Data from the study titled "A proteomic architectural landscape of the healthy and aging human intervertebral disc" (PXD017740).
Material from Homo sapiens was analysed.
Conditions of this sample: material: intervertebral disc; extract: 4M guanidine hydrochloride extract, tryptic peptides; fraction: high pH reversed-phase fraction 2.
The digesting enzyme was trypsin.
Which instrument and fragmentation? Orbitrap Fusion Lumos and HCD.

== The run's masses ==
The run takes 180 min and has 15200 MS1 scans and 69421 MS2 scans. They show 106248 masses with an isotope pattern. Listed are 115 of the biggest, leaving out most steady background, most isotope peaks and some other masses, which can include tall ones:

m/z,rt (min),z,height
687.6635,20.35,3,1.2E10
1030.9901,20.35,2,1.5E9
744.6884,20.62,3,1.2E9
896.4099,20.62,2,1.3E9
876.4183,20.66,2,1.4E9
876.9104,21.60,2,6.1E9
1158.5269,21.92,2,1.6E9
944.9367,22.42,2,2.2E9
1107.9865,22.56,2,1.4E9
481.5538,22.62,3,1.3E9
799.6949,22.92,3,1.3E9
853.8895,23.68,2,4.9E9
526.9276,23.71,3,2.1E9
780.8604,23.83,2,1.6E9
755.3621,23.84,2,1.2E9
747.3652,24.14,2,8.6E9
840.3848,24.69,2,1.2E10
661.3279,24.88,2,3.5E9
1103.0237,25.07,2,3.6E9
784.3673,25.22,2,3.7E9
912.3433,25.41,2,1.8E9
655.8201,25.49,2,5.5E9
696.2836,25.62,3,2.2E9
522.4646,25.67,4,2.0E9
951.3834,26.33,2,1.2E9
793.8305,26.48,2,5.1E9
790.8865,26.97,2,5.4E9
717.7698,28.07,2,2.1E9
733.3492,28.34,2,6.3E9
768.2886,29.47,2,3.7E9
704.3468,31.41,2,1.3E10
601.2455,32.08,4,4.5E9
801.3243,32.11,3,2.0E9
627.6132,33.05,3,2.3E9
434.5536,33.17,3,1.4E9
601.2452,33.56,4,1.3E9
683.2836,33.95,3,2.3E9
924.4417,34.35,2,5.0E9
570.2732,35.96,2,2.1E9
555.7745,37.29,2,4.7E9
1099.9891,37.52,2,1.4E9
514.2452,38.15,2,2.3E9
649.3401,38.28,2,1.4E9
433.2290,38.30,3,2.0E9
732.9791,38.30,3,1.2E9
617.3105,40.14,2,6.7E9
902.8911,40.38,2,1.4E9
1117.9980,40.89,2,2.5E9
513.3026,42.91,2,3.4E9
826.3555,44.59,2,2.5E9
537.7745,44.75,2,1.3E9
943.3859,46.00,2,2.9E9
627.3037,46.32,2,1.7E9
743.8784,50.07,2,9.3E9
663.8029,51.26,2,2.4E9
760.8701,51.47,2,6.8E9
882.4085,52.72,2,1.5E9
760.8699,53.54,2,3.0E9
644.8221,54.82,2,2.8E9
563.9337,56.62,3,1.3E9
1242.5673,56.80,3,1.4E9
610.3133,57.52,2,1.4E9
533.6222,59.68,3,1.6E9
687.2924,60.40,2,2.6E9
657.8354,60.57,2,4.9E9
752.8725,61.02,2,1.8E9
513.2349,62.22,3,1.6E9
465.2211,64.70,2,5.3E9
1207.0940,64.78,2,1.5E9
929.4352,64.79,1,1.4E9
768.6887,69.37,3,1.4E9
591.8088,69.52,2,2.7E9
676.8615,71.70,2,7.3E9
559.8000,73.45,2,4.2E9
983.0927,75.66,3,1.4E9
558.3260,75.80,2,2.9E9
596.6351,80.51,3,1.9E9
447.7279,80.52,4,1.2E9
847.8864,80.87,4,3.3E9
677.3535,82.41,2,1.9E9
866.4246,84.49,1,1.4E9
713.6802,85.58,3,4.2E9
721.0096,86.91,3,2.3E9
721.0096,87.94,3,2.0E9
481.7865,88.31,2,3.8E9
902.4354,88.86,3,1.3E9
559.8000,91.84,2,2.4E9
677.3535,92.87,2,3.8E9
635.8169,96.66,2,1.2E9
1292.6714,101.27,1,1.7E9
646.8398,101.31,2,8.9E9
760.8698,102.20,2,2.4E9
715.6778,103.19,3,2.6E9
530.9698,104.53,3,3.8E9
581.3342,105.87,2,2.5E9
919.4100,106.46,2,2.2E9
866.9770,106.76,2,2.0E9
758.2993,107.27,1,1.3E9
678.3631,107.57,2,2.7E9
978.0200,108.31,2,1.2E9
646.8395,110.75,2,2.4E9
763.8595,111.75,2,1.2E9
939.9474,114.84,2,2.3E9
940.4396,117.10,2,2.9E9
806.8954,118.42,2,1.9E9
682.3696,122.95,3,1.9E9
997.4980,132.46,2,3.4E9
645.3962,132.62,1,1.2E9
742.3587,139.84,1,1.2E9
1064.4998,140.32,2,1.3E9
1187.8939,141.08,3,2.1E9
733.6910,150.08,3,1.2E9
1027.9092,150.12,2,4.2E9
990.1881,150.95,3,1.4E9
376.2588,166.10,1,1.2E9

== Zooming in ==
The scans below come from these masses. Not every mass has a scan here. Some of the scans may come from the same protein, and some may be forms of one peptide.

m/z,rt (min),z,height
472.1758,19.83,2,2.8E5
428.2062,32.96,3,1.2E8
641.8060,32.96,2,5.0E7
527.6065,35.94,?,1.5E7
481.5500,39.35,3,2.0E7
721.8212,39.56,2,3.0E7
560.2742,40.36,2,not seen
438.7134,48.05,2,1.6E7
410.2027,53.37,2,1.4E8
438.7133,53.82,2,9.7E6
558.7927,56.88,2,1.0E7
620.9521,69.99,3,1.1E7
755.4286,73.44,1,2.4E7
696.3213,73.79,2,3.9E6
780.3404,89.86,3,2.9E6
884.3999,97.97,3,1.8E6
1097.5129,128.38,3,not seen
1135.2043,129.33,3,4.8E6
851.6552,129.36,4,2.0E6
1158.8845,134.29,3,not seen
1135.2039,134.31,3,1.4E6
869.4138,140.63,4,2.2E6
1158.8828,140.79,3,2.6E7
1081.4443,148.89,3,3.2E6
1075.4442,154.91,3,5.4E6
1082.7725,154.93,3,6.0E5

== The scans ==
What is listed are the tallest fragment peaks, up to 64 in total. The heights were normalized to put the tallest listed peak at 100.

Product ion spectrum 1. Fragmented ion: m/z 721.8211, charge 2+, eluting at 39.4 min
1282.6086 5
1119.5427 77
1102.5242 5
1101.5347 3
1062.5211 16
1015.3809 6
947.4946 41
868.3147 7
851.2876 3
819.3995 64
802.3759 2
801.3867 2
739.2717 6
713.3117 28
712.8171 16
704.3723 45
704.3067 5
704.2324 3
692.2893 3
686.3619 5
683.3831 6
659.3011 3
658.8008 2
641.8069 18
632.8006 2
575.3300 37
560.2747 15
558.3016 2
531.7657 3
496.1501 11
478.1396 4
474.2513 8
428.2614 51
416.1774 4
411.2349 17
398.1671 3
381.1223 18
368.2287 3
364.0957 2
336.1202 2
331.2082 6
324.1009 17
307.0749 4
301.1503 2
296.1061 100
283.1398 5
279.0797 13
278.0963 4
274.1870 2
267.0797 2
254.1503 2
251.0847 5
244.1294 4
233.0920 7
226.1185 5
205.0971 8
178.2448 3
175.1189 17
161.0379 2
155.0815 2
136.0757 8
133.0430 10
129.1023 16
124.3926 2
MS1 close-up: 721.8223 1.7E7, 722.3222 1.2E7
Proposed sequence: C(cam)YGDKDEFPGVR [high]
Protein: Aggrecan core protein (ACAN, P16112)
Fragment annotation: y1 (175.1189) | y2 (274.1870) | y3 (331.2082) | y4 (428.2614) | y5 (575.3300) | y6 (704.3723) | y7 (819.3995) | y8 (947.4946) | y8(2+) (474.2513) | y9 (1062.5211) | y9(2+) (531.7657) | y10 (1119.5427) | y10(2+) (560.2747) | y11 (1282.6086) | y11(2+) (641.8069) | b2 (324.1009) | b3 (381.1223) | b4 (496.1501) | b6 (739.2717) | b7 (868.3147) | b8 (1015.3809) | y4-NH3 (411.2349) | y5-NH3 (558.3016) | y6-H2O (686.3619) | y7-H2O (801.3867) | y7-NH3 (802.3759) | y10-H2O (1101.5347) | y10-NH3 (1102.5242) | y11-H2O(2+) (632.8006) | b4-H2O (478.1396) | b7-NH3 (851.2876) | a1 (133.0430) | a2 (296.1061) | parent-H2O(2+) (712.8171) | parent-NH3(2+) (713.3117) | internal PG (155.0815) | internal DK (244.1294) | internal PGV (254.1503) | internal GDK (301.1503) | internal YGD (336.1202) | internal GDKD (416.1774) | Imm-Y (136.0757)

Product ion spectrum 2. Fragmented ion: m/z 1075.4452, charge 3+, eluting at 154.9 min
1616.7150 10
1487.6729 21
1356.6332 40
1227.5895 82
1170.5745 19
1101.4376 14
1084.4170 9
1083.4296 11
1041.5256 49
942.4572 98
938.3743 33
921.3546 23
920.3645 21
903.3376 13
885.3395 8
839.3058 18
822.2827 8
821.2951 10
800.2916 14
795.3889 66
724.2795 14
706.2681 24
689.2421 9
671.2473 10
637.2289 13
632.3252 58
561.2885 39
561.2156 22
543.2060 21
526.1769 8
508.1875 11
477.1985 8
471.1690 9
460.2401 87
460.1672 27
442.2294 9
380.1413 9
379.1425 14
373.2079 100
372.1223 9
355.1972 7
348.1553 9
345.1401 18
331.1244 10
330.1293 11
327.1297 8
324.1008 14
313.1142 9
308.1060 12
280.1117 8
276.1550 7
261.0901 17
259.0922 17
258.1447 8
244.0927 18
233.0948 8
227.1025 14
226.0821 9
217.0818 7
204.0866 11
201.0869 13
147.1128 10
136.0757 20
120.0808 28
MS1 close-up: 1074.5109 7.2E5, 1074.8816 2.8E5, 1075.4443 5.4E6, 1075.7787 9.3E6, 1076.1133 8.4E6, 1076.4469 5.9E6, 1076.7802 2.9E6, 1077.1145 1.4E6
Proposed sequence: DTNETYDVYC(cam)FAEEMEGEVFYATSPEK [high]
Protein: Aggrecan core protein (ACAN, P16112)
Fragment annotation: y1 (147.1128) | y2 (276.1550) | y3 (373.2079) | y4 (460.2401) | y5 (561.2885) | y6 (632.3252) | y7 (795.3889) | y8 (942.4572) | y9 (1041.5256) | y10 (1170.5745) | y11 (1227.5895) | y12 (1356.6332) | y13 (1487.6729) | y14 (1616.7150) | b2 (217.0818) | b3 (331.1244) | b4 (460.1672) | b5 (561.2156) | b6 (724.2795) | b7 (839.3058) | b8 (938.3743) | b9 (1101.4376) | y2-H2O (258.1447) | y3-H2O (355.1972) | y4-H2O (442.2294) | b3-H2O (313.1142) | b5-H2O (543.2060) | b6-H2O (706.2681) | b7-H2O (821.2951) | b7-NH3 (822.2827) | b8-H2O (920.3645) | b8-NH3 (921.3546) | b9-H2O (1083.4296) | b9-NH3 (1084.4170) | internal AE (201.0869) | internal NE-H2O (226.0821) | internal PE (227.1025) | internal EM-CO (233.0948) | internal NE (244.0927) | internal EE (259.0922) | internal EM (261.0901) | internal C(cam)F-CO (280.1117) | internal C(cam)F (308.1060) | internal YC(cam) (324.1008) | internal TNE-H2O (327.1297) | internal AEE (330.1293) | internal TNE (345.1401) | internal FAE (348.1553) | internal C(cam)FA (379.1425) | internal YC(cam)F (471.1690) | internal FAEE (477.1985) | internal C(cam)FAE (508.1875) | Imm-F (120.0808) | Imm-Y (136.0757)

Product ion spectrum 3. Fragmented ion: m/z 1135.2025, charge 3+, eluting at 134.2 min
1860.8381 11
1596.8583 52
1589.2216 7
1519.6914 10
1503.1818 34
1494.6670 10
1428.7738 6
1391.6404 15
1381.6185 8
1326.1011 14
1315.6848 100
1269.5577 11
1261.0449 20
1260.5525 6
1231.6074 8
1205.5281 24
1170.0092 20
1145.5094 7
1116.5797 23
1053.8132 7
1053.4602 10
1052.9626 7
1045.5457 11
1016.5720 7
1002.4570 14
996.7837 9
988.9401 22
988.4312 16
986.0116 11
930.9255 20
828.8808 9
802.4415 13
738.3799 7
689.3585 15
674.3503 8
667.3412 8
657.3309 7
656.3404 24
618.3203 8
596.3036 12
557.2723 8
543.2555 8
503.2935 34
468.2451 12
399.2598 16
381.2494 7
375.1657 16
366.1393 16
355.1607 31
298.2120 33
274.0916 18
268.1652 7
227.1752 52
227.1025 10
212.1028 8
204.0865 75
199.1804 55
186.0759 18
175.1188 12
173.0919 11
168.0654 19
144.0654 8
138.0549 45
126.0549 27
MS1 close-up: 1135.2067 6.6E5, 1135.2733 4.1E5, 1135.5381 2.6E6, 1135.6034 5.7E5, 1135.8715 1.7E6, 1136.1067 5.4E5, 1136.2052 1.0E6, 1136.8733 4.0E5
Proposed sequence: IIATPEQLQAAYEDGFHQC(cam)DAGWLADQTVR [high]
Protein: Aggrecan core protein (ACAN, P16112)
Fragment annotation: y1 (175.1188) | y4 (503.2935) | y5 (618.3203) | y6 (689.3585) | y7 (802.4415) | y9 (1045.5457) | y10 (1116.5797) | y11 (1231.6074) | y12 (1391.6404) | y13 (1519.6914) | y14(2+) (828.8808) | y16 (1860.8381) | y16(2+) (930.9255) | y17(2+) (988.4312) | y18(2+) (1052.9626) | y20(2+) (1170.0092) | y21(2+) (1205.5281) | y22(2+) (1269.5577) | y23(2+) (1326.1011) | y26(2+) (1503.1818) | y28(2+) (1589.2216) | b2 (227.1752) | b3 (298.2120) | b4 (399.2598) | y22-H2O(2+) (1260.5525) | y22-NH3(2+) (1261.0449) | y24-NH3(2+) (1381.6185) | y26-NH3(2+) (1494.6670) | b4-H2O (381.2494) | a2 (199.1804) | internal AT (173.0919) | internal PE (227.1025) | internal PEQ (355.1607) | internal PEQL (468.2451) | internal PEQLQ (596.3036) | internal PEQLQA (667.3412) | y17(2+) isotope (988.9401) | y18(2+) isotope (1053.4602)

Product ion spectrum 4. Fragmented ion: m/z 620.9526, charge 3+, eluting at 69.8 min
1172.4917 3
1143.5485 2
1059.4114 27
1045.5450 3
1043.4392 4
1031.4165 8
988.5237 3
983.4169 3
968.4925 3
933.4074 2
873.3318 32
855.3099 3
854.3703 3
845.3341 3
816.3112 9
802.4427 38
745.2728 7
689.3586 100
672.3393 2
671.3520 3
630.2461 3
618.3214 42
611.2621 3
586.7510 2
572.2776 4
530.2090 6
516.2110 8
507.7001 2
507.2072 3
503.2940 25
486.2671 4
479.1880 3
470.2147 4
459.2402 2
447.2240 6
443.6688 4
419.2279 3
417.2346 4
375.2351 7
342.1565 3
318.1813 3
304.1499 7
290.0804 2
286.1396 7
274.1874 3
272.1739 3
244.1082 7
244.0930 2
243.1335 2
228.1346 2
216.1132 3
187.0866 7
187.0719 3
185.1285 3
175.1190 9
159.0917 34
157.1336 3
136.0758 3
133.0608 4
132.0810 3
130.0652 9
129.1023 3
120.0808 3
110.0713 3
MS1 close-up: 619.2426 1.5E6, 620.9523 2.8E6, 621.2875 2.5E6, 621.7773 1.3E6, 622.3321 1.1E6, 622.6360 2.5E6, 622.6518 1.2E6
Against scan 3, the neutral mass is about 1542.75 Da lighter. The peaks in common include scan 3's y1, y4, y5, y6, y7 and y9.
Proposed sequence: GFHQC(cam)DAGWLADQTVR [high]
Protein: Aggrecan core protein (ACAN, P16112)
Fragment annotation: y1 (175.1190) | y2 (274.1874) | y3 (375.2351) | y4 (503.2940) | y5 (618.3214) | y6 (689.3586) | y7 (802.4427) | y8 (988.5237) | y9 (1045.5450) | b3 (342.1565) | b4 (470.2147) | b5 (630.2461) | b6 (745.2728) | b7 (816.3112) | b8 (873.3318) | b9 (1059.4114) | b9(2+) (530.2090) | b10 (1172.4917) | b10(2+) (586.7510) | y4-NH3 (486.2671) | y6-H2O (671.3520) | b2-H2O (187.0866) | a8 (845.3341) | a9 (1031.4165) | internal LA-CO (157.1336) | internal LA (185.1285) | internal DA (187.0719) | internal GW-CO (216.1132) | internal DQ (244.0930) | internal GW (244.1082) | Imm-H (110.0713) | Imm-F (120.0808) | Imm-W (159.0917)

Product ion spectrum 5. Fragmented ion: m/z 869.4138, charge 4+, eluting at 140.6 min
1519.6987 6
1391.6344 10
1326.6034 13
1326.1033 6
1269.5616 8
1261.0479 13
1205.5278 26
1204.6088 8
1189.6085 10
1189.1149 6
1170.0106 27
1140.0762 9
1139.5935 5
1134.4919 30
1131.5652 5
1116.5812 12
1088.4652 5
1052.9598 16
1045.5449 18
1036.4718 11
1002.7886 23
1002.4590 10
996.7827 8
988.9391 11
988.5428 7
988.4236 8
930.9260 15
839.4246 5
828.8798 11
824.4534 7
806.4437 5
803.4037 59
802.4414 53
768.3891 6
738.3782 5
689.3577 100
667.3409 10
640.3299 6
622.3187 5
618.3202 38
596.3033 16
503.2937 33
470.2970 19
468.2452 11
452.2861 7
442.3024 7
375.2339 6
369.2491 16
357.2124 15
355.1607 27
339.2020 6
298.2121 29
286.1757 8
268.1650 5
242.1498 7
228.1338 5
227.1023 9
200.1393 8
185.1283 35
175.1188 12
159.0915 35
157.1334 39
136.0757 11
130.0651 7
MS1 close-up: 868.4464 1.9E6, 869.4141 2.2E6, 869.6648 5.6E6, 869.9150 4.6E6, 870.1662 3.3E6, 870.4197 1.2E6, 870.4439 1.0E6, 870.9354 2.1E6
Against scan 3, the neutral mass is about 71.04 Da heavier. The peaks in common include scan 3's y13, y14(2+), y16(2+), y18(2+), y20(2+), y21(2+), y22(2+) and y23(2+). Shifted by that mass: scan 3's b2 to 298.2121 (b3 here), b3 to 369.2491 (b4 here), b4 to 470.2970 (b5 here).
Proposed sequence: AIIATPEQLQAAYEDGFHQC(cam)DAGWLADQTVR [high]
Protein: Aggrecan core protein (ACAN, P16112)
Fragment annotation: y1 (175.1188) | y3 (375.2339) | y4 (503.2937) | y5 (618.3202) | y6 (689.3577) | y7 (802.4414) | y9 (1045.5449) | y10 (1116.5812) | y12 (1391.6344) | y13 (1519.6987) | y14(2+) (828.8798) | y16(2+) (930.9260) | y18(2+) (1052.9598) | y19(2+) (1134.4919) | y20(2+) (1170.0106) | y21(2+) (1205.5278) | y22(2+) (1269.5616) | y23(2+) (1326.1033) | y26(3+) (1002.4590) | b2 (185.1283) | b3 (298.2121) | b4 (369.2491) | b5 (470.2970) | b8 (824.4534) | y22-NH3(2+) (1261.0479) | b5-H2O (452.2861) | b8-H2O (806.4437) | a2 (157.1334) | a5 (442.3024) | internal PE (227.1023) | internal QL (242.1498) | internal IAT-H2O (268.1650) | internal IAT (286.1757) | internal PEQ (355.1607) | internal PEQL (468.2452) | internal PEQLQ (596.3033) | internal PEQLQA (667.3409) | Imm-Y (136.0757) | Imm-W (159.0915) | y26(3+) isotope (1002.7886) | y23(2+) isotope (1326.6034)

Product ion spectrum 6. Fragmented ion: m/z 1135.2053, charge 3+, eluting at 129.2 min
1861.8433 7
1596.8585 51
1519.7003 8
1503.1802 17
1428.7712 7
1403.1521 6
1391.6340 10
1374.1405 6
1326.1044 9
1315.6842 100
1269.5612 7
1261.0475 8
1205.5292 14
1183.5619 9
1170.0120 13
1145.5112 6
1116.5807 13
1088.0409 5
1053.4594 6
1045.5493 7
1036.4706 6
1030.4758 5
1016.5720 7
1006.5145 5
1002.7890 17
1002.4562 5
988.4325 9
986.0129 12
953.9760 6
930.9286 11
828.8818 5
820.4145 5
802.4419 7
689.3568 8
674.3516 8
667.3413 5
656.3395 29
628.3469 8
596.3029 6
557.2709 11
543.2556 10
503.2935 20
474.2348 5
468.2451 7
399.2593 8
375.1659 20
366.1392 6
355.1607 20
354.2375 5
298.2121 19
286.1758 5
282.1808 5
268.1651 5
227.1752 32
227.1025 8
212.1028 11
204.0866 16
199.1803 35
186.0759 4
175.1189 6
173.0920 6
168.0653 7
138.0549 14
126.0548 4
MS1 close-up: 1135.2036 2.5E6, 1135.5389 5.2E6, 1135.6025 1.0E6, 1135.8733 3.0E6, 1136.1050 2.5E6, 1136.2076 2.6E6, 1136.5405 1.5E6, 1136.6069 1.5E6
The same precursor as scan 3, but 5 min earlier. The peaks in common include that scan's y14(2+), y16(2+), y17(2+), y20(2+), y21(2+), y22(2+), y23(2+) and y26(2+).
Proposed sequence: IIATPEQLQAAYEDGFHQC(cam)DAGWLADQTVR [high]
Protein: Aggrecan core protein (ACAN, P16112)
Fragment annotation: y1 (175.1189) | y4 (503.2935) | y6 (689.3568) | y7 (802.4419) | y9 (1045.5493) | y10 (1116.5807) | y12 (1391.6340) | y13 (1519.7003) | y14(2+) (828.8818) | y16(2+) (930.9286) | y17(2+) (988.4325) | y20(2+) (1170.0120) | y21(2+) (1205.5292) | y22(2+) (1269.5612) | y23(2+) (1326.1044) | y26(2+) (1503.1802) | b2 (227.1752) | b3 (298.2121) | b4 (399.2593) | y22-NH3(2+) (1261.0475) | a2 (199.1803) | internal IAT-H2O (268.1651) | internal IAT (286.1758) | internal PEQ (355.1607) | internal PEQL (468.2451) | internal PEQLQ (596.3029) | internal PEQLQA (667.3413)

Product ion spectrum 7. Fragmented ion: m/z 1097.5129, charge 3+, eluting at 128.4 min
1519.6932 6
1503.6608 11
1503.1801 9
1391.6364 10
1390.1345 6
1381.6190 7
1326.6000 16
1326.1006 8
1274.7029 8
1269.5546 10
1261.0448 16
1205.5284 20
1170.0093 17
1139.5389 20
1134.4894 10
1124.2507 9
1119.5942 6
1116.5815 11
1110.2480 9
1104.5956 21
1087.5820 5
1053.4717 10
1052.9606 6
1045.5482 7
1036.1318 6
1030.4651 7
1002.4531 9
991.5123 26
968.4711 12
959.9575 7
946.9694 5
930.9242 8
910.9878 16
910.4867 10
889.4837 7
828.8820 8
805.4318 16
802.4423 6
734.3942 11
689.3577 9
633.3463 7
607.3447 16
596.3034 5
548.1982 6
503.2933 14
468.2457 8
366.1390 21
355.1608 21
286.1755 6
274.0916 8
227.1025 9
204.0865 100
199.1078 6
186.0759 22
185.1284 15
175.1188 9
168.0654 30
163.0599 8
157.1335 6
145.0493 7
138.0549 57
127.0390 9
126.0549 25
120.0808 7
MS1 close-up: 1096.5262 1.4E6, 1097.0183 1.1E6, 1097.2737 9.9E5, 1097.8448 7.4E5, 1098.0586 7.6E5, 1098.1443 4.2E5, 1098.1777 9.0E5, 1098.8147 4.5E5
Against scan 3, this peptide measures about 113.07 Da lighter. Shared peaks include that scan's y14(2+), y16(2+), y18(2+), y20(2+), y21(2+), y22(2+), y23(2+) and y26(2+).
Proposed sequence: IATPEQLQAAYEDGFHQC(cam)DAGWLADQTVR [high]
Protein: Aggrecan core protein (ACAN, P16112)
Fragment annotation: y1 (175.1188) | y4 (503.2933) | y6 (689.3577) | y7 (802.4423) | y9 (1045.5482) | y10 (1116.5815) | y12 (1391.6364) | y13 (1519.6932) | y14(2+) (828.8820) | y16(2+) (930.9242) | y18(2+) (1052.9606) | y19(2+) (1134.4894) | y20(2+) (1170.0093) | y21(2+) (1205.5284) | y22(2+) (1269.5546) | y23(2+) (1326.1006) | y24(2+) (1390.1345) | y26(2+) (1503.1801) | y26(3+) (1002.4531) | y27(3+) (1036.1318) | b2 (185.1284) | b3 (286.1755) | b18(2+) (1030.4651) | y22-NH3(2+) (1261.0448) | y24-NH3(2+) (1381.6190) | a2 (157.1335) | internal PEQ (355.1608) | internal PEQL (468.2457) | internal PEQLQ (596.3034) | Imm-F (120.0808) | y23(2+) isotope (1326.6000)

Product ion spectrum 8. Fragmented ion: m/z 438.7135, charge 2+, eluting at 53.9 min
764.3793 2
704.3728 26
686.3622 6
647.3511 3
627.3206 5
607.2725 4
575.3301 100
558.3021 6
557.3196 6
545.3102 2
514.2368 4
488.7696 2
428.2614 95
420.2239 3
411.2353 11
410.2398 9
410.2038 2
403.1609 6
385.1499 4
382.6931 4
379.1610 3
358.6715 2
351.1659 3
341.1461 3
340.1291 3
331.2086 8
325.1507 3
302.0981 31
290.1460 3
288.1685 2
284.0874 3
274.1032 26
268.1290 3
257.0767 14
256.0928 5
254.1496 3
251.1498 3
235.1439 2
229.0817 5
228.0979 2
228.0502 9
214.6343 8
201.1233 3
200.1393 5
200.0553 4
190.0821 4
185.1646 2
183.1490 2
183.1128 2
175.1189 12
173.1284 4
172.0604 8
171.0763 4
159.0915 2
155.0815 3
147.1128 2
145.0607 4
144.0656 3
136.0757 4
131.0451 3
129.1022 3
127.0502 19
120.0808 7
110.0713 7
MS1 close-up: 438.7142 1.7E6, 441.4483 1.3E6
Relative to scan 1, the neutral mass is about 566.22 Da lighter. Recurring here: scan 1's y1, y3, y4, y5 and y6. Moved by the same mass: scan 1's b7 to 302.0981 (b2 here).
Proposed sequence: (cam)-DEFPGVR [medium]; or D(cam)EFPGVR [very low]
Protein: Aggrecan core protein (ACAN, P16112)
Fragment annotation, taking the likeliest candidate: y1 (175.1189) | y3 (331.2086) | y4 (428.2614) | y4(2+) (214.6343) | y5 (575.3301) | y5(2+) (288.1685) | y6 (704.3728) | b2 (302.0981) | y4-NH3 (411.2353) | y5-NH3 (558.3021) | y6-H2O (686.3622) | b2-H2O (284.0874) | a1 (145.0607) | a2 (274.1032) | internal PG (155.0815) | internal PGV (254.1496) | Imm-F (120.0808)

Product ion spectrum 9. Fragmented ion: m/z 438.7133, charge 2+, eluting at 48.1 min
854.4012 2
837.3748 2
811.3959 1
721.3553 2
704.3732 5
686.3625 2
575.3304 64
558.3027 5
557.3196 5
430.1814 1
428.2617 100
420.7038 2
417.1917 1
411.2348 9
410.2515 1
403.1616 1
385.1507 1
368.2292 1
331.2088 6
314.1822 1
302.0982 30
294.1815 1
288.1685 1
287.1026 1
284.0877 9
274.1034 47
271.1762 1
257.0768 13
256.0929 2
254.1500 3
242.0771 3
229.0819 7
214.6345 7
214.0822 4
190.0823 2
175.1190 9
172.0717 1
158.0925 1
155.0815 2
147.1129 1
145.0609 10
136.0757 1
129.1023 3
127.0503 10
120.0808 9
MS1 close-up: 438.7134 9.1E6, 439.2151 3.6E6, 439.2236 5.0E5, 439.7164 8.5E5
Against scan 1, this peptide measures about 566.22 Da lighter. Shared peaks include scan 1's y1, y3, y4, y5 and y6. Moved by the same mass: that scan's b7 to 302.0982 (b2 here).
Proposed sequence: (cam)-DEFPGVR [fairly high]; or D(cam)EFPGVR [very low]
Protein: Aggrecan core protein (ACAN, P16112)
Fragment annotation, taking the likeliest candidate: y1 (175.1190) | y3 (331.2088) | y4 (428.2617) | y4(2+) (214.6345) | y5 (575.3304) | y5(2+) (288.1685) | y6 (704.3732) | b2 (302.0982) | y1-NH3 (158.0925) | y3-NH3 (314.1822) | y4-H2O (410.2515) | y4-NH3 (411.2348) | y5-NH3 (558.3027) | y6-H2O (686.3625) | b2-H2O (284.0877) | a1 (145.0609) | a2 (274.1034) | internal PG (155.0815) | internal PGV (254.1500) | Imm-F (120.0808)

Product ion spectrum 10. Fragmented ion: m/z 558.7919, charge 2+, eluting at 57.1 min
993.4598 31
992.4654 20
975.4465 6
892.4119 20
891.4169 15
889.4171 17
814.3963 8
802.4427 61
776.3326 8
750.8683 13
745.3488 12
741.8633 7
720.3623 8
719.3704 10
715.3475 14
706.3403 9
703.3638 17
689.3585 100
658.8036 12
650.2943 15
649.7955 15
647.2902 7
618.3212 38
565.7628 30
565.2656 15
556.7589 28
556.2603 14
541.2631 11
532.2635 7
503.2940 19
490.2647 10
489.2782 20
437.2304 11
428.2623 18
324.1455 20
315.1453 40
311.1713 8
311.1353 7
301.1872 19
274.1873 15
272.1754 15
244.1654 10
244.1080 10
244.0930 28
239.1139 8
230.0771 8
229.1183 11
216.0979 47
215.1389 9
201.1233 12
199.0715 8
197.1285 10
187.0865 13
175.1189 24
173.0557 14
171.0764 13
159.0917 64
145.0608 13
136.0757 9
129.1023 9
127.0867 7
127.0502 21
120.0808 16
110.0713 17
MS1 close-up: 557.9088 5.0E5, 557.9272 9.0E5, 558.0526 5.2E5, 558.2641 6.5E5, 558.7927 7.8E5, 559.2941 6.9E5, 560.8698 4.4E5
Relative to scan 4, this peptide measures about 744.27 Da lighter. Recurring here: that scan's y1, y2, y4, y5, y6 and y7. Moved by the same mass: that scan's b9 to 315.1453 (b3 here).
Proposed sequence: AGWLADQTVR [high]
Protein: Aggrecan core protein (ACAN, P16112) (or a close relative)
Fragment annotation: y1 (175.1189) | y2 (274.1873) | y4 (503.2940) | y5 (618.3212) | y6 (689.3585) | y7 (802.4427) | b3 (315.1453) | Imm-W (159.0917)

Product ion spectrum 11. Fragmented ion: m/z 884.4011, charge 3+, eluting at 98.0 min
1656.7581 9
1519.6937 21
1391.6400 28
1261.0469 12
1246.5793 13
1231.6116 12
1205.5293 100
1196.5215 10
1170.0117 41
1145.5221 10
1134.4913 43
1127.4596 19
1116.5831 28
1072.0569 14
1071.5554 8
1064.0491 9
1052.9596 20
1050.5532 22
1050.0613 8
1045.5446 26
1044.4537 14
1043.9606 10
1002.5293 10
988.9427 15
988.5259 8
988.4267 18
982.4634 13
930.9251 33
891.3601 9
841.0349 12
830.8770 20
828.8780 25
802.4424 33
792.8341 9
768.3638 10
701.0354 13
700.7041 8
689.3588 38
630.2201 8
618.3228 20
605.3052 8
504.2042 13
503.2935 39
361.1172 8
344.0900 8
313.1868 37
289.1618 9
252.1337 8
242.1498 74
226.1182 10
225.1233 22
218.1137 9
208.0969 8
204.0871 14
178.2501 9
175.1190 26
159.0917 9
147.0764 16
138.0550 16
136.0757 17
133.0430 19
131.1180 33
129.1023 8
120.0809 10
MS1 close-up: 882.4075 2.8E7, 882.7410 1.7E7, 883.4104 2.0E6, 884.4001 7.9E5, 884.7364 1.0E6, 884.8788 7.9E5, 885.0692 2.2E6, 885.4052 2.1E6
Relative to scan 7, this peptide measures about 639.34 Da lighter. Shared peaks include scan 7's y12, y13, y14(2+), y16(2+), y18(2+), y19(2+), y20(2+) and y21(2+).
Proposed sequence: LQAAYEDGFHQC(cam)DAGWLADQTVR [high]
Protein: Aggrecan core protein (ACAN, P16112)
Fragment annotation: y1 (175.1190) | y4 (503.2935) | y5 (618.3228) | y6 (689.3588) | y7 (802.4424) | y8 (988.5259) | y9 (1045.5446) | y10 (1116.5831) | y11 (1231.6116) | y12 (1391.6400) | y13 (1519.6937) | y14 (1656.7581) | y14(2+) (828.8780) | y16(2+) (930.9251) | y18(2+) (1052.9596) | y19(2+) (1134.4913) | y20(2+) (1170.0117) | y21(2+) (1205.5293) | b2 (242.1498) | b3 (313.1868) | y18-H2O(2+) (1043.9606) | y18-NH3(2+) (1044.4537) | y21-H2O(2+) (1196.5215) | y22-NH3(2+) (1261.0469) | b2-NH3 (225.1233) | Imm-F (120.0809) | Imm-C(cam) (133.0430) | Imm-Y (136.0757) | Imm-W (159.0917)

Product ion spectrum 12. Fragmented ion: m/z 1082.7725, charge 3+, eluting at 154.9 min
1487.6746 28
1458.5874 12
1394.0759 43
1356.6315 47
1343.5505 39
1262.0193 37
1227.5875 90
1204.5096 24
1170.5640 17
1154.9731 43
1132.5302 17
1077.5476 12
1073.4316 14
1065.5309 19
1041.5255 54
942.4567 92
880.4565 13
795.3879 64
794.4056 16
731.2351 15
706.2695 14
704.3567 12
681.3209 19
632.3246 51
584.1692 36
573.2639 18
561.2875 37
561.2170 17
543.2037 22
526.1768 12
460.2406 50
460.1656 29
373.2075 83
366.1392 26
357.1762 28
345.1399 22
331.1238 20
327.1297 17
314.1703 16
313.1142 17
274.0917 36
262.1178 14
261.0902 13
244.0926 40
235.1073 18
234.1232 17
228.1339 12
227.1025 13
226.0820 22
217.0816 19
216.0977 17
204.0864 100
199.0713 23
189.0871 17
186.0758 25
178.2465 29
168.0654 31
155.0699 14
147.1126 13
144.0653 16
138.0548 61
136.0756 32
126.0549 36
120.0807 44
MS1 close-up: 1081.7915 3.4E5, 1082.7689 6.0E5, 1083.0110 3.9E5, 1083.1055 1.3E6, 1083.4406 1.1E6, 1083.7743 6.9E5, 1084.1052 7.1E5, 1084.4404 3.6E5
Proposed sequence: none found

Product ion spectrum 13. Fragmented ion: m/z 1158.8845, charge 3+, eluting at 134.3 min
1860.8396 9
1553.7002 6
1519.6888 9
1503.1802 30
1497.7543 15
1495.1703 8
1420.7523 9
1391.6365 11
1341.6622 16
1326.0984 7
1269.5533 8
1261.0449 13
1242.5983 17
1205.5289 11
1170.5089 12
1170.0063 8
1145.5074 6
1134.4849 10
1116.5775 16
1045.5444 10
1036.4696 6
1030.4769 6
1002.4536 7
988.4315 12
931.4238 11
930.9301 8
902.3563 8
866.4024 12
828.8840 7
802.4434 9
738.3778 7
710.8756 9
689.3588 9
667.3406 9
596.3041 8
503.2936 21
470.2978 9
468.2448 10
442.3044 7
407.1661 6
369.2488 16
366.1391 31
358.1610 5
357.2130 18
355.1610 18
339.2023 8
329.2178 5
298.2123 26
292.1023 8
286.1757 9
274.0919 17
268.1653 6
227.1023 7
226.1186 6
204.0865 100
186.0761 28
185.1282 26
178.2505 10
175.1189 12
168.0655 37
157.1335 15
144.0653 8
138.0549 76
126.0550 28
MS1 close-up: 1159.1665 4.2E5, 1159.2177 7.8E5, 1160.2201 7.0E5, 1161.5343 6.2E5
The same neutral mass as scan 5, in a different charge state, but 6 min earlier. The peaks in common include scan 5's y13, y14(2+), y16(2+), y19(2+), y20(2+), y21(2+), y22(2+) and y23(2+).
Proposed sequence: AIIATPEQLQAAYEDGFHQC(cam)DAGWLADQTVR [high]
Protein: Aggrecan core protein (ACAN, P16112)
Fragment annotation: y1 (175.1189) | y4 (503.2936) | y6 (689.3588) | y7 (802.4434) | y9 (1045.5444) | y10 (1116.5775) | y12 (1391.6365) | y13 (1519.6888) | y14(2+) (828.8840) | y16 (1860.8396) | y16(2+) (930.9301) | y17(2+) (988.4315) | y19(2+) (1134.4849) | y20(2+) (1170.0063) | y21(2+) (1205.5289) | y22(2+) (1269.5533) | y23(2+) (1326.0984) | y26(2+) (1503.1802) | y27(2+) (1553.7002) | b2 (185.1282) | b3 (298.2123) | b4 (369.2488) | b5 (470.2978) | y22-NH3(2+) (1261.0449) | a2 (157.1335) | a5 (442.3044) | internal IAT-H2O (268.1653) | internal IAT (286.1757) | internal PEQ (355.1610) | internal PEQL (468.2448) | internal PEQLQ (596.3041) | internal PEQLQA (667.3406) | y16(2+) isotope (931.4238) | y20(2+) isotope (1170.5089)

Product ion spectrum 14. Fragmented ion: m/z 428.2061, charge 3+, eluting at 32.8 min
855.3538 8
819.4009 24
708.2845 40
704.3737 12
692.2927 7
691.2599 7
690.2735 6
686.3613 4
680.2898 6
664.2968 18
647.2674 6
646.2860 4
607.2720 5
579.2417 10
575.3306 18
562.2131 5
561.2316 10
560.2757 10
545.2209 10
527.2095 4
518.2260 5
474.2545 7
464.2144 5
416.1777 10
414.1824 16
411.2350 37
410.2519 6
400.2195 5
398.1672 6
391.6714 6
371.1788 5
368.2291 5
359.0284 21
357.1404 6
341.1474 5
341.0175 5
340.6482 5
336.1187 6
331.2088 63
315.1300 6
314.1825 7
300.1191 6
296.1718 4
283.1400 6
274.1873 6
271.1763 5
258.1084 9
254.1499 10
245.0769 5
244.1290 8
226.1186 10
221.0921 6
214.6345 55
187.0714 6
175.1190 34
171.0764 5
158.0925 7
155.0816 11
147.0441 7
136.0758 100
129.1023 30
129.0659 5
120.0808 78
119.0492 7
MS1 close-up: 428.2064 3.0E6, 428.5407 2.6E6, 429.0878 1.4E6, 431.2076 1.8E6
Against scan 1, this peptide measures about 160.03 Da lighter. Shared peaks include that scan's y1, y2, y3, y5, y6, y7, y8(2+) and y10(2+). Moved by the same mass: that scan's b3 to 221.0921 (b2 here), b4 to 336.1187 (b3 here), b6 to 579.2417 (b5 here), b7 to 708.2845 (b6 here), b8 to 855.3538 (b7 here).
Proposed sequence: YGDKDEFPGVR [high]
Protein: Aggrecan core protein (ACAN, P16112)
Fragment annotation: y1 (175.1190) | y2 (274.1873) | y3 (331.2088) | y4(2+) (214.6345) | y5 (575.3306) | y6 (704.3737) | y7 (819.4009) | y8(2+) (474.2545) | y10(2+) (560.2757) | b2 (221.0921) | b3 (336.1187) | b4 (464.2144) | b5 (579.2417) | b6 (708.2845) | b7 (855.3538) | y1-NH3 (158.0925) | y3-NH3 (314.1825) | y4-H2O (410.2519) | y4-NH3 (411.2350) | y6-H2O (686.3613) | b5-H2O (561.2316) | b5-NH3 (562.2131) | b6-H2O (690.2735) | b6-NH3 (691.2599) | a6 (680.2898) | internal PG (155.0816) | internal DK (244.1290) | internal DE (245.0769) | internal PGV (254.1499) | internal GDKD (416.1777) | Imm-F (120.0808) | Imm-Y (136.0758)

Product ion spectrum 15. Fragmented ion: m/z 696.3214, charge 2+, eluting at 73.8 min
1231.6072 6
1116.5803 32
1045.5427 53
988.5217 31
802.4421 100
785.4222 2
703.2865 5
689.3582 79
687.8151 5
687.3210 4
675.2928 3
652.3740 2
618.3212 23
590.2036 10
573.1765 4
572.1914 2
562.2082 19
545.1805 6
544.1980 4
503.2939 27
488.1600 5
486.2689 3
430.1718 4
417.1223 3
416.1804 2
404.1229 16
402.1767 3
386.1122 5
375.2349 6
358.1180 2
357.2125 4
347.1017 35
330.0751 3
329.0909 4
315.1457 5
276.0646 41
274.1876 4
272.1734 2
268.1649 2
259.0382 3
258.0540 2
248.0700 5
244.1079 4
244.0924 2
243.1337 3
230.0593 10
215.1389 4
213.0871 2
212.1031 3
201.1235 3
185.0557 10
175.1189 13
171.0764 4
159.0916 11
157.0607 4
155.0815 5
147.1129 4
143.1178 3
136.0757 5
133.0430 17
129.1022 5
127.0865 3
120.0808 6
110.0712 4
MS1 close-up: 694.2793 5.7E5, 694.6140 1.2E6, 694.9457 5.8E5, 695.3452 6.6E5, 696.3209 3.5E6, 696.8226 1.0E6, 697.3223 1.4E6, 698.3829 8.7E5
Against scan 10, the neutral mass is about 275.06 Da heavier. Recurring here: that scan's y1, y2, y4, y5, y6 and y7. Moved by the same mass: scan 10's b3 to 590.2036 (b5 here).
Proposed sequence: C(cam)DAGWLADQTVR [high]
Protein: Aggrecan core protein (ACAN, P16112) (or a close relative)
Fragment annotation: y1 (175.1189) | y2 (274.1876) | y3 (375.2349) | y4 (503.2939) | y5 (618.3212) | y6 (689.3582) | y7 (802.4421) | y8 (988.5217) | y9 (1045.5427) | y10 (1116.5803) | y11 (1231.6072) | b2 (276.0646) | b3 (347.1017) | b4 (404.1229) | b5 (590.2036) | b6 (703.2865) | y4-NH3 (486.2689) | y7-NH3 (785.4222) | b2-H2O (258.0540) | b3-H2O (329.0909) | b4-H2O (386.1122) | b5-H2O (572.1914) | a1 (133.0430) | a2 (248.0700) | a5 (562.2082) | a6 (675.2928) | parent-H2O(2+) (687.3210) | parent-NH3(2+) (687.8151) | internal TV (201.1235) | internal DQ (244.0924) | internal GW (244.1079) | internal AGW (315.1457) | internal ADQT (416.1804) | internal DAGW (430.1718) | Imm-W (159.0916)

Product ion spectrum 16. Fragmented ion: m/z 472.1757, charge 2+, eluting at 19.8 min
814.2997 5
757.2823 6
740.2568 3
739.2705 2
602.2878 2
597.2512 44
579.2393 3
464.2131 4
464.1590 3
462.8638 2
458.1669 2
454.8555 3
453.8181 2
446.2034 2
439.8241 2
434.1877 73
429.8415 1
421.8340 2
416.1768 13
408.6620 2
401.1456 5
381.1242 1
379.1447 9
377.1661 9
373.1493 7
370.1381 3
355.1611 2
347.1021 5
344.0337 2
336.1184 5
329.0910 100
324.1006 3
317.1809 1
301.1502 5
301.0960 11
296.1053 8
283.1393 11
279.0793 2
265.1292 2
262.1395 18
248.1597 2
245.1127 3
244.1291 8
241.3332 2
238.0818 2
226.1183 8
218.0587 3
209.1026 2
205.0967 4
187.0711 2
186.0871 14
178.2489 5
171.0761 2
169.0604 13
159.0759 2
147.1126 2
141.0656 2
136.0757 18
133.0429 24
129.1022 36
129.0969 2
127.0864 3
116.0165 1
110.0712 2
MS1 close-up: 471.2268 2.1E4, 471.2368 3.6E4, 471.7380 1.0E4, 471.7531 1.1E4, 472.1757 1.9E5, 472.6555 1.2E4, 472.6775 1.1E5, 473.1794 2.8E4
Proposed sequence: EGC(cam)YGDKD [high]
Protein: Aggrecan core protein (ACAN, P16112)
Fragment annotation: y2 (262.1395) | y3 (377.1661) | y4 (434.1877) | y5 (597.2512) | y6 (757.2823) | y6(2+) (379.1447) | y7 (814.2997) | b2 (187.0711) | b3 (347.1021) | y2-H2O (244.1291) | y2-NH3 (245.1127) | y4-H2O (416.1768) | y5-H2O (579.2393) | y6-H2O (739.2705) | y6-NH3 (740.2568) | y6-H2O(2+) (370.1381) | b2-H2O (169.0604) | b3-H2O (329.0910) | a2 (159.0759) | internal GC(cam) (218.0587) | internal C(cam)Y-CO (296.1053) | internal GDK (301.1502) | internal C(cam)Y (324.1006) | internal YGD (336.1184) | internal GC(cam)Y (381.1242) | internal YGDK (464.2131) | Imm-C(cam) (133.0429) | Imm-Y (136.0757)

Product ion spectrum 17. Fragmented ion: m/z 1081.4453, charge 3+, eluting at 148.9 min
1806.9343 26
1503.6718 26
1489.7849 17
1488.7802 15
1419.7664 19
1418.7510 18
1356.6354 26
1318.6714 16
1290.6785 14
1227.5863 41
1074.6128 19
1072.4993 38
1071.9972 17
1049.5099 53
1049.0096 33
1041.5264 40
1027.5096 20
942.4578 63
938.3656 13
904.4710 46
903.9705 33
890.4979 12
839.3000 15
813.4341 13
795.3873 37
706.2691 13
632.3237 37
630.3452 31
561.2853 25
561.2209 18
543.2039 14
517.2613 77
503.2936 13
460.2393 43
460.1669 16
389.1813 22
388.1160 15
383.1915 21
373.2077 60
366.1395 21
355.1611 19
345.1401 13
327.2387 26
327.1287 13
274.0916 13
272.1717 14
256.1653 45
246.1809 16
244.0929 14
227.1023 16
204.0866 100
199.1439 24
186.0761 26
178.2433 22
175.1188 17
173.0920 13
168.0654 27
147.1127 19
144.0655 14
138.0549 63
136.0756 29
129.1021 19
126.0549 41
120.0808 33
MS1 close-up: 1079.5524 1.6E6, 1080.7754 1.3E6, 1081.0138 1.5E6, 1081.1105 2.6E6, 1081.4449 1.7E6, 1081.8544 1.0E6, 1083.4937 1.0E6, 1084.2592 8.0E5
Proposed sequence: DTNETYDVYC(cam)FAEEM(ox)EGEVFYATSPEK at M+2 [high]
Protein: Aggrecan core protein (ACAN, P16112)
Fragment annotation: y1 (147.1127) | y3 (373.2077) | y4 (460.2393) | y5 (561.2853) | y6 (632.3237) | y7 (795.3873) | y8 (942.4578) | y9 (1041.5264) | y11 (1227.5863) | y12 (1356.6354) | y13 (1503.6718) | b4 (460.1669) | b5 (561.2209) | b7 (839.3000) | b8 (938.3656) | y1-H2O (129.1021) | b5-H2O (543.2039) | b6-H2O (706.2691) | internal TNE-H2O (327.1287) | internal TNE (345.1401) | Imm-F (120.0808) | Imm-Y (136.0756)

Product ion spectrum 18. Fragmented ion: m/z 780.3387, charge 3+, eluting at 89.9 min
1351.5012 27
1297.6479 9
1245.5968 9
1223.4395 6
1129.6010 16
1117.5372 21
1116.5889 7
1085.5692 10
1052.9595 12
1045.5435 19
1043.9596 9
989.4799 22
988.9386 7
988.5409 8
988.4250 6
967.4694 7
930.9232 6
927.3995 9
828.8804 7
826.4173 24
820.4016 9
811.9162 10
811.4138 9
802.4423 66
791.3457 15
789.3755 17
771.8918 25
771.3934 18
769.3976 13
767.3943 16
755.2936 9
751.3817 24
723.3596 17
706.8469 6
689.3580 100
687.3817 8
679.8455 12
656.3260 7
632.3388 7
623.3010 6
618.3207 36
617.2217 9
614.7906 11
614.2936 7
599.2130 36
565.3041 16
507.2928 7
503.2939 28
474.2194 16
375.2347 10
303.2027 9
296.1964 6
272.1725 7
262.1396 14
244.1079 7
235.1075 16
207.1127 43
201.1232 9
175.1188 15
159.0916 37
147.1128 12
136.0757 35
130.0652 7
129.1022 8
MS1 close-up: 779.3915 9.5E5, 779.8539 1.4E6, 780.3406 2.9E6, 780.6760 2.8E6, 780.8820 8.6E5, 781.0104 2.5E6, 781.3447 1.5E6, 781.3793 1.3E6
Against scan 11, this peptide measures about 312.19 Da lighter. Shared peaks include that scan's y5, y6, y7, y9, y10, y14(2+), y16(2+) and y18(2+).
Proposed sequence: AYEDGFHQC(cam)DAGWLADQTVR [high]
Protein: Aggrecan core protein (ACAN, P16112)
Fragment annotation: y1 (175.1188) | y3 (375.2347) | y4 (503.2939) | y5 (618.3207) | y6 (689.3580) | y7 (802.4423) | y9 (1045.5435) | y10 (1116.5889) | y14(2+) (828.8804) | y16(2+) (930.9232) | y18(2+) (1052.9595) | b2 (235.1075) | b10 (1223.4395) | b12 (1351.5012) | y18-H2O(2+) (1043.9596) | a2 (207.1127) | internal TV (201.1232) | internal GW (244.1079) | Imm-Y (136.0757) | Imm-W (159.0916)

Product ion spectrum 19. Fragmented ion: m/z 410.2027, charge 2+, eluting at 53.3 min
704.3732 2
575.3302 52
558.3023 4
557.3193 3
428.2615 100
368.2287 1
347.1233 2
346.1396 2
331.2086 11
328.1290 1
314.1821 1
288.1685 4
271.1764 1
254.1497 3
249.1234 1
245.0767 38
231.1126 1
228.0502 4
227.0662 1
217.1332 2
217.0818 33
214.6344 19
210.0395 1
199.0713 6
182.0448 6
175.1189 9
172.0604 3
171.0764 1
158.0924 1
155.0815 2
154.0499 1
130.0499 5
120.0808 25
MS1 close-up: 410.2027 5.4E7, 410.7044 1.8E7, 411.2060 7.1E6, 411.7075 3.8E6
Relative to scan 9, the neutral mass is about 57.02 Da lighter. Recurring here: that scan's y1, y3, y4, y4(2+), y5, y5(2+) and y6. Shifted by that mass: that scan's b2 to 245.0767.
Proposed sequence: DEFPGVR [high]
Protein: Aggrecan core protein (ACAN, P16112)
Fragment annotation: y1 (175.1189) | y3 (331.2086) | y4 (428.2615) | y4(2+) (214.6344) | y5 (575.3302) | y5(2+) (288.1685) | y6 (704.3732) | b2 (245.0767) | y1-NH3 (158.0924) | y3-NH3 (314.1821) | y5-NH3 (558.3023) | b2-H2O (227.0662) | a2 (217.0818) | internal PG (155.0815) | internal PGV (254.1497) | Imm-F (120.0808)

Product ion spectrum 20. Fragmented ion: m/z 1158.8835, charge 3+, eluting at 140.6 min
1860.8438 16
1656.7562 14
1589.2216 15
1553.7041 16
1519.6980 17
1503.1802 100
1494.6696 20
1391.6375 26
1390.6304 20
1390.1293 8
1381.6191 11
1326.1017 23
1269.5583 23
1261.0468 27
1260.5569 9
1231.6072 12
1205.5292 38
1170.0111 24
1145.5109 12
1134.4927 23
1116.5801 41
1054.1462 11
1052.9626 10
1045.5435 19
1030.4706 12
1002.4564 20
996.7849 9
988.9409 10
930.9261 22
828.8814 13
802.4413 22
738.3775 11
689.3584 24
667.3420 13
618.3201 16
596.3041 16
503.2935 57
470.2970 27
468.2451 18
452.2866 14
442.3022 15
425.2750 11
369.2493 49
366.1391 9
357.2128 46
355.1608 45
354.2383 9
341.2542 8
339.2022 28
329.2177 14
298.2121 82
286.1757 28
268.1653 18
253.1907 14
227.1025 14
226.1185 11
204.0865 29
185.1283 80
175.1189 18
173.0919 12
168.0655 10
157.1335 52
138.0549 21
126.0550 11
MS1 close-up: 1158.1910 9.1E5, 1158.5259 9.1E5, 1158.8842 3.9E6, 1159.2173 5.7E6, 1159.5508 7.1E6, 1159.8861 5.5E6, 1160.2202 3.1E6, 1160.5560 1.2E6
The same neutral mass as scan 5, at another charge and at about the same time. Shared peaks include that scan's y14(2+), y16(2+), y18(2+), y19(2+), y20(2+), y21(2+), y22(2+) and y23(2+).
Proposed sequence: AIIATPEQLQAAYEDGFHQC(cam)DAGWLADQTVR [high]
Protein: Aggrecan core protein (ACAN, P16112)
Fragment annotation: y1 (175.1189) | y4 (503.2935) | y5 (618.3201) | y6 (689.3584) | y7 (802.4413) | y9 (1045.5435) | y10 (1116.5801) | y11 (1231.6072) | y12 (1391.6375) | y13 (1519.6980) | y14 (1656.7562) | y14(2+) (828.8814) | y16 (1860.8438) | y16(2+) (930.9261) | y18(2+) (1052.9626) | y19(2+) (1134.4927) | y20(2+) (1170.0111) | y21(2+) (1205.5292) | y22(2+) (1269.5583) | y23(2+) (1326.1017) | y24(2+) (1390.1293) | y26(2+) (1503.1802) | y27(2+) (1553.7041) | y28(2+) (1589.2216) | b2 (185.1283) | b3 (298.2121) | b4 (369.2493) | b5 (470.2970) | y22-H2O(2+) (1260.5569) | y22-NH3(2+) (1261.0468) | y24-NH3(2+) (1381.6191) | y26-NH3(2+) (1494.6696) | b5-H2O (452.2866) | a2 (157.1335) | a4 (341.2542) | a5 (442.3022) | internal AT (173.0919) | internal PE (227.1025) | internal IAT-H2O (268.1653) | internal IAT (286.1757) | internal PEQ (355.1608) | internal PEQL (468.2451) | internal PEQLQ (596.3041) | internal PEQLQA (667.3420) | y24(2+) isotope (1390.6304)

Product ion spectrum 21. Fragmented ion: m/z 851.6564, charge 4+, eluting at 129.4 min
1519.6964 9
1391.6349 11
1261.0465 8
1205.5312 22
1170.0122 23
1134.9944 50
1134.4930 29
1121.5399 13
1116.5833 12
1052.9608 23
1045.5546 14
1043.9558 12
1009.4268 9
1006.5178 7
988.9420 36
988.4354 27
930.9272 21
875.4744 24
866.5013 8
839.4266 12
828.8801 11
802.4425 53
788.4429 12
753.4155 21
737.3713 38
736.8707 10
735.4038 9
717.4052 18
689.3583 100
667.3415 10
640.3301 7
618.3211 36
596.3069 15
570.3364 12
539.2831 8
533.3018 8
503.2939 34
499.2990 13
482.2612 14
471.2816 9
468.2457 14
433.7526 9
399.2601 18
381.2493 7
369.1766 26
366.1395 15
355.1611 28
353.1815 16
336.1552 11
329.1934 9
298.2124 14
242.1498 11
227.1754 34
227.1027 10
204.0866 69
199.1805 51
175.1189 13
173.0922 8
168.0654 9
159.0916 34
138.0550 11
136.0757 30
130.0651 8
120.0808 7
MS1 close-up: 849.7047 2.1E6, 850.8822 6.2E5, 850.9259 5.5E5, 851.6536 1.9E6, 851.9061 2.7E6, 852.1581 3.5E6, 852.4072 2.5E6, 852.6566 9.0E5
The same neutral mass as scan 6, at another charge and at about the same time. Recurring here: scan 6's y10, y12, y13, y14(2+), y16(2+), y17(2+), y20(2+) and y21(2+).
Proposed sequence: IIATPEQLQAAYEDGFHQC(cam)DAGWLADQTVR [high]
Protein: Aggrecan core protein (ACAN, P16112)
Fragment annotation: y1 (175.1189) | y4 (503.2939) | y5 (618.3211) | y6 (689.3583) | y7 (802.4425) | y10 (1116.5833) | y12 (1391.6349) | y13 (1519.6964) | y14(2+) (828.8801) | y16(2+) (930.9272) | y17(2+) (988.4354) | y18(2+) (1052.9608) | y19(2+) (1134.4930) | y20(2+) (1170.0122) | y21(2+) (1205.5312) | b2 (227.1754) | b3 (298.2124) | b4 (399.2601) | b7 (753.4155) | b8 (866.5013) | y18-H2O(2+) (1043.9558) | y22-NH3(2+) (1261.0465) | b4-H2O (381.2493) | b7-H2O (735.4038) | a2 (199.1805) | internal AT (173.0922) | internal PE (227.1027) | internal QL (242.1498) | internal PEQ (355.1611) | internal PEQL (468.2457) | internal PEQLQ (596.3069) | internal PEQLQA (667.3415) | Imm-F (120.0808) | Imm-Y (136.0757) | Imm-W (159.0916) | y17(2+) isotope (988.9420) | y19(2+) isotope (1134.9944)

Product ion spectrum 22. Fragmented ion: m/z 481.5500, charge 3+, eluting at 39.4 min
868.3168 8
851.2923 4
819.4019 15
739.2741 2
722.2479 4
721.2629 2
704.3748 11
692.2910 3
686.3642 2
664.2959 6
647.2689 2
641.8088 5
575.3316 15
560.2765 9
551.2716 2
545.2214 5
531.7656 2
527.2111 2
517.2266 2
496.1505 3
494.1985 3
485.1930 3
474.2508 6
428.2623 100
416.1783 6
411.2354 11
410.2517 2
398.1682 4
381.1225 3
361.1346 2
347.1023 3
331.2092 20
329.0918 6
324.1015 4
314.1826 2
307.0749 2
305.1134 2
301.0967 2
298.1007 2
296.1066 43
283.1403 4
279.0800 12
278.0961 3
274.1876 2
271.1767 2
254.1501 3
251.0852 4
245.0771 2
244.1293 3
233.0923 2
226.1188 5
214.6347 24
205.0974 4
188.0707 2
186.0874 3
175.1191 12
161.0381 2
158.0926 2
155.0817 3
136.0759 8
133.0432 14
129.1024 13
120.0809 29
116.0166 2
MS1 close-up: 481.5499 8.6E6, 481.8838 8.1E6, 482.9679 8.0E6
Same neutral mass as scan 1, at another charge and at about the same time. The peaks in common include that scan's y4, y5, y6, y7, y8(2+), y9(2+), y10(2+) and y11(2+).
Proposed sequence: C(cam)YGDKDEFPGVR [high]
Protein: Aggrecan core protein (ACAN, P16112)
Fragment annotation: y1 (175.1191) | y2 (274.1876) | y3 (331.2092) | y4 (428.2623) | y4(2+) (214.6347) | y5 (575.3316) | y6 (704.3748) | y7 (819.4019) | y8(2+) (474.2508) | y9(2+) (531.7656) | y10(2+) (560.2765) | y11(2+) (641.8088) | b2 (324.1015) | b3 (381.1225) | b4 (496.1505) | b6 (739.2741) | b7 (868.3168) | y1-NH3 (158.0926) | y3-NH3 (314.1826) | y4-H2O (410.2517) | y4-NH3 (411.2354) | y6-H2O (686.3642) | y10-H2O(2+) (551.2716) | b6-H2O (721.2629) | b6-NH3 (722.2479) | b6-H2O(2+) (361.1346) | b7-NH3 (851.2923) | a1 (133.0432) | a2 (296.1066) | internal PG (155.0817) | internal DK (244.1293) | internal DE (245.0771) | internal PGV (254.1501) | internal GDKD (416.1783) | Imm-F (120.0809) | Imm-Y (136.0759)

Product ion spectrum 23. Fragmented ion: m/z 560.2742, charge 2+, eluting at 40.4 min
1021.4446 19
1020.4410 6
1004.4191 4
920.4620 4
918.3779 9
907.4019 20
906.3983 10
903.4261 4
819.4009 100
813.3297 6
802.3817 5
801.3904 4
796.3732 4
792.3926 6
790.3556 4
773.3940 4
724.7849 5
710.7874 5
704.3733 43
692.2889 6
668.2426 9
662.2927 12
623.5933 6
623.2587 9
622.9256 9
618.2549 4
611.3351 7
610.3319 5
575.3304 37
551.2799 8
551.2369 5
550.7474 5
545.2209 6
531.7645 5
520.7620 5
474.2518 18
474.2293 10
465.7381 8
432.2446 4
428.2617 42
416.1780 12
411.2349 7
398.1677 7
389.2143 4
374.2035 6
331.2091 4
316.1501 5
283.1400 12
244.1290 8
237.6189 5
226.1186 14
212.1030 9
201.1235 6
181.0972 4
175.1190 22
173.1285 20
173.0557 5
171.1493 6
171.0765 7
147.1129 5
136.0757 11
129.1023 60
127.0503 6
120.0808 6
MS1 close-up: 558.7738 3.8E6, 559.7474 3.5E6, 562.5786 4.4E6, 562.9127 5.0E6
Against scan 14, the neutral mass is about 163.06 Da lighter. The peaks in common include that scan's y1, y3, y5, y6, y7 and y8(2+). Moved by the same mass: that scan's b3 to 173.0557 (b2 here), b5 to 416.1780 (b4 here), b6 to 545.2209 (b5 here), b7 to 692.2889 (b6 here).
Proposed sequence: GDKDEFPGVR [high]
Protein: Aggrecan core protein (ACAN, P16112)
Fragment annotation: y1 (175.1190) | y3 (331.2091) | y4 (428.2617) | y5 (575.3304) | y6 (704.3733) | y7 (819.4009) | y8(2+) (474.2518) | y9(2+) (531.7645) | b2 (173.0557) | b4 (416.1780) | b5 (545.2209) | b6 (692.2889) | y4-NH3 (411.2349) | y7-H2O (801.3904) | y8-NH3(2+) (465.7381) | b3-H2O (283.1400) | b4-H2O (398.1677) | internal DK (244.1290) | Imm-F (120.0808)

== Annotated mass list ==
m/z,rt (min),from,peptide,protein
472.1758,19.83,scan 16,EGC(cam)YGDKD,ACAN
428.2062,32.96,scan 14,YGDKDEFPGVR,ACAN
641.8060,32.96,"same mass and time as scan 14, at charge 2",YGDKDEFPGVR,ACAN
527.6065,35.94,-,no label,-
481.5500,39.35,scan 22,C(cam)YGDKDEFPGVR,ACAN
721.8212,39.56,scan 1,C(cam)YGDKDEFPGVR,ACAN
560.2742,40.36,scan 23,GDKDEFPGVR,ACAN
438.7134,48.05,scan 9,(cam)-DEFPGVR (site uncertain),ACAN
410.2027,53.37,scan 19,DEFPGVR,ACAN
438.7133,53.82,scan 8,(cam)-DEFPGVR (site uncertain),ACAN
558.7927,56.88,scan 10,AGWLADQTVR,ACAN (or a close relative)
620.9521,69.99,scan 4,GFHQC(cam)DAGWLADQTVR,ACAN
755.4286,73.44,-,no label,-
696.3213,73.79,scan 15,C(cam)DAGWLADQTVR,ACAN (or a close relative)
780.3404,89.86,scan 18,AYEDGFHQC(cam)DAGWLADQTVR,ACAN
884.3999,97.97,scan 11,LQAAYEDGFHQC(cam)DAGWLADQTVR,ACAN
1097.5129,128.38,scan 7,IATPEQLQAAYEDGFHQC(cam)DAGWLADQTVR,ACAN
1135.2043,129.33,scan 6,IIATPEQLQAAYEDGFHQC(cam)DAGWLADQTVR,ACAN
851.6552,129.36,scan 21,IIATPEQLQAAYEDGFHQC(cam)DAGWLADQTVR,ACAN
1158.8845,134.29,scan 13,AIIATPEQLQAAYEDGFHQC(cam)DAGWLADQTVR,ACAN
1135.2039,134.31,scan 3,IIATPEQLQAAYEDGFHQC(cam)DAGWLADQTVR,ACAN
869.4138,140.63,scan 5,AIIATPEQLQAAYEDGFHQC(cam)DAGWLADQTVR,ACAN
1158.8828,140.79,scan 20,AIIATPEQLQAAYEDGFHQC(cam)DAGWLADQTVR,ACAN
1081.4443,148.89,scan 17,DTNETYDVYC(cam)FAEEM(ox)EGEVFYATSPEK at M+2,ACAN
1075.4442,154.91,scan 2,DTNETYDVYC(cam)FAEEMEGEVFYATSPEK,ACAN
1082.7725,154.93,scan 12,no label,-

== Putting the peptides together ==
- Scans 1, 2, 3, 4, 5, 6, 7, 8, 9, 10, 11, 13, 14, 15, 16, 17, 18, 19, 20, 21, 22 and 23: 14 peptides of Aggrecan core protein (ACAN, P16112). These scans cover residues 180-210, 218-231 and 237-263 of its 2530 residues. 2 of the peptides could also come from a close relative.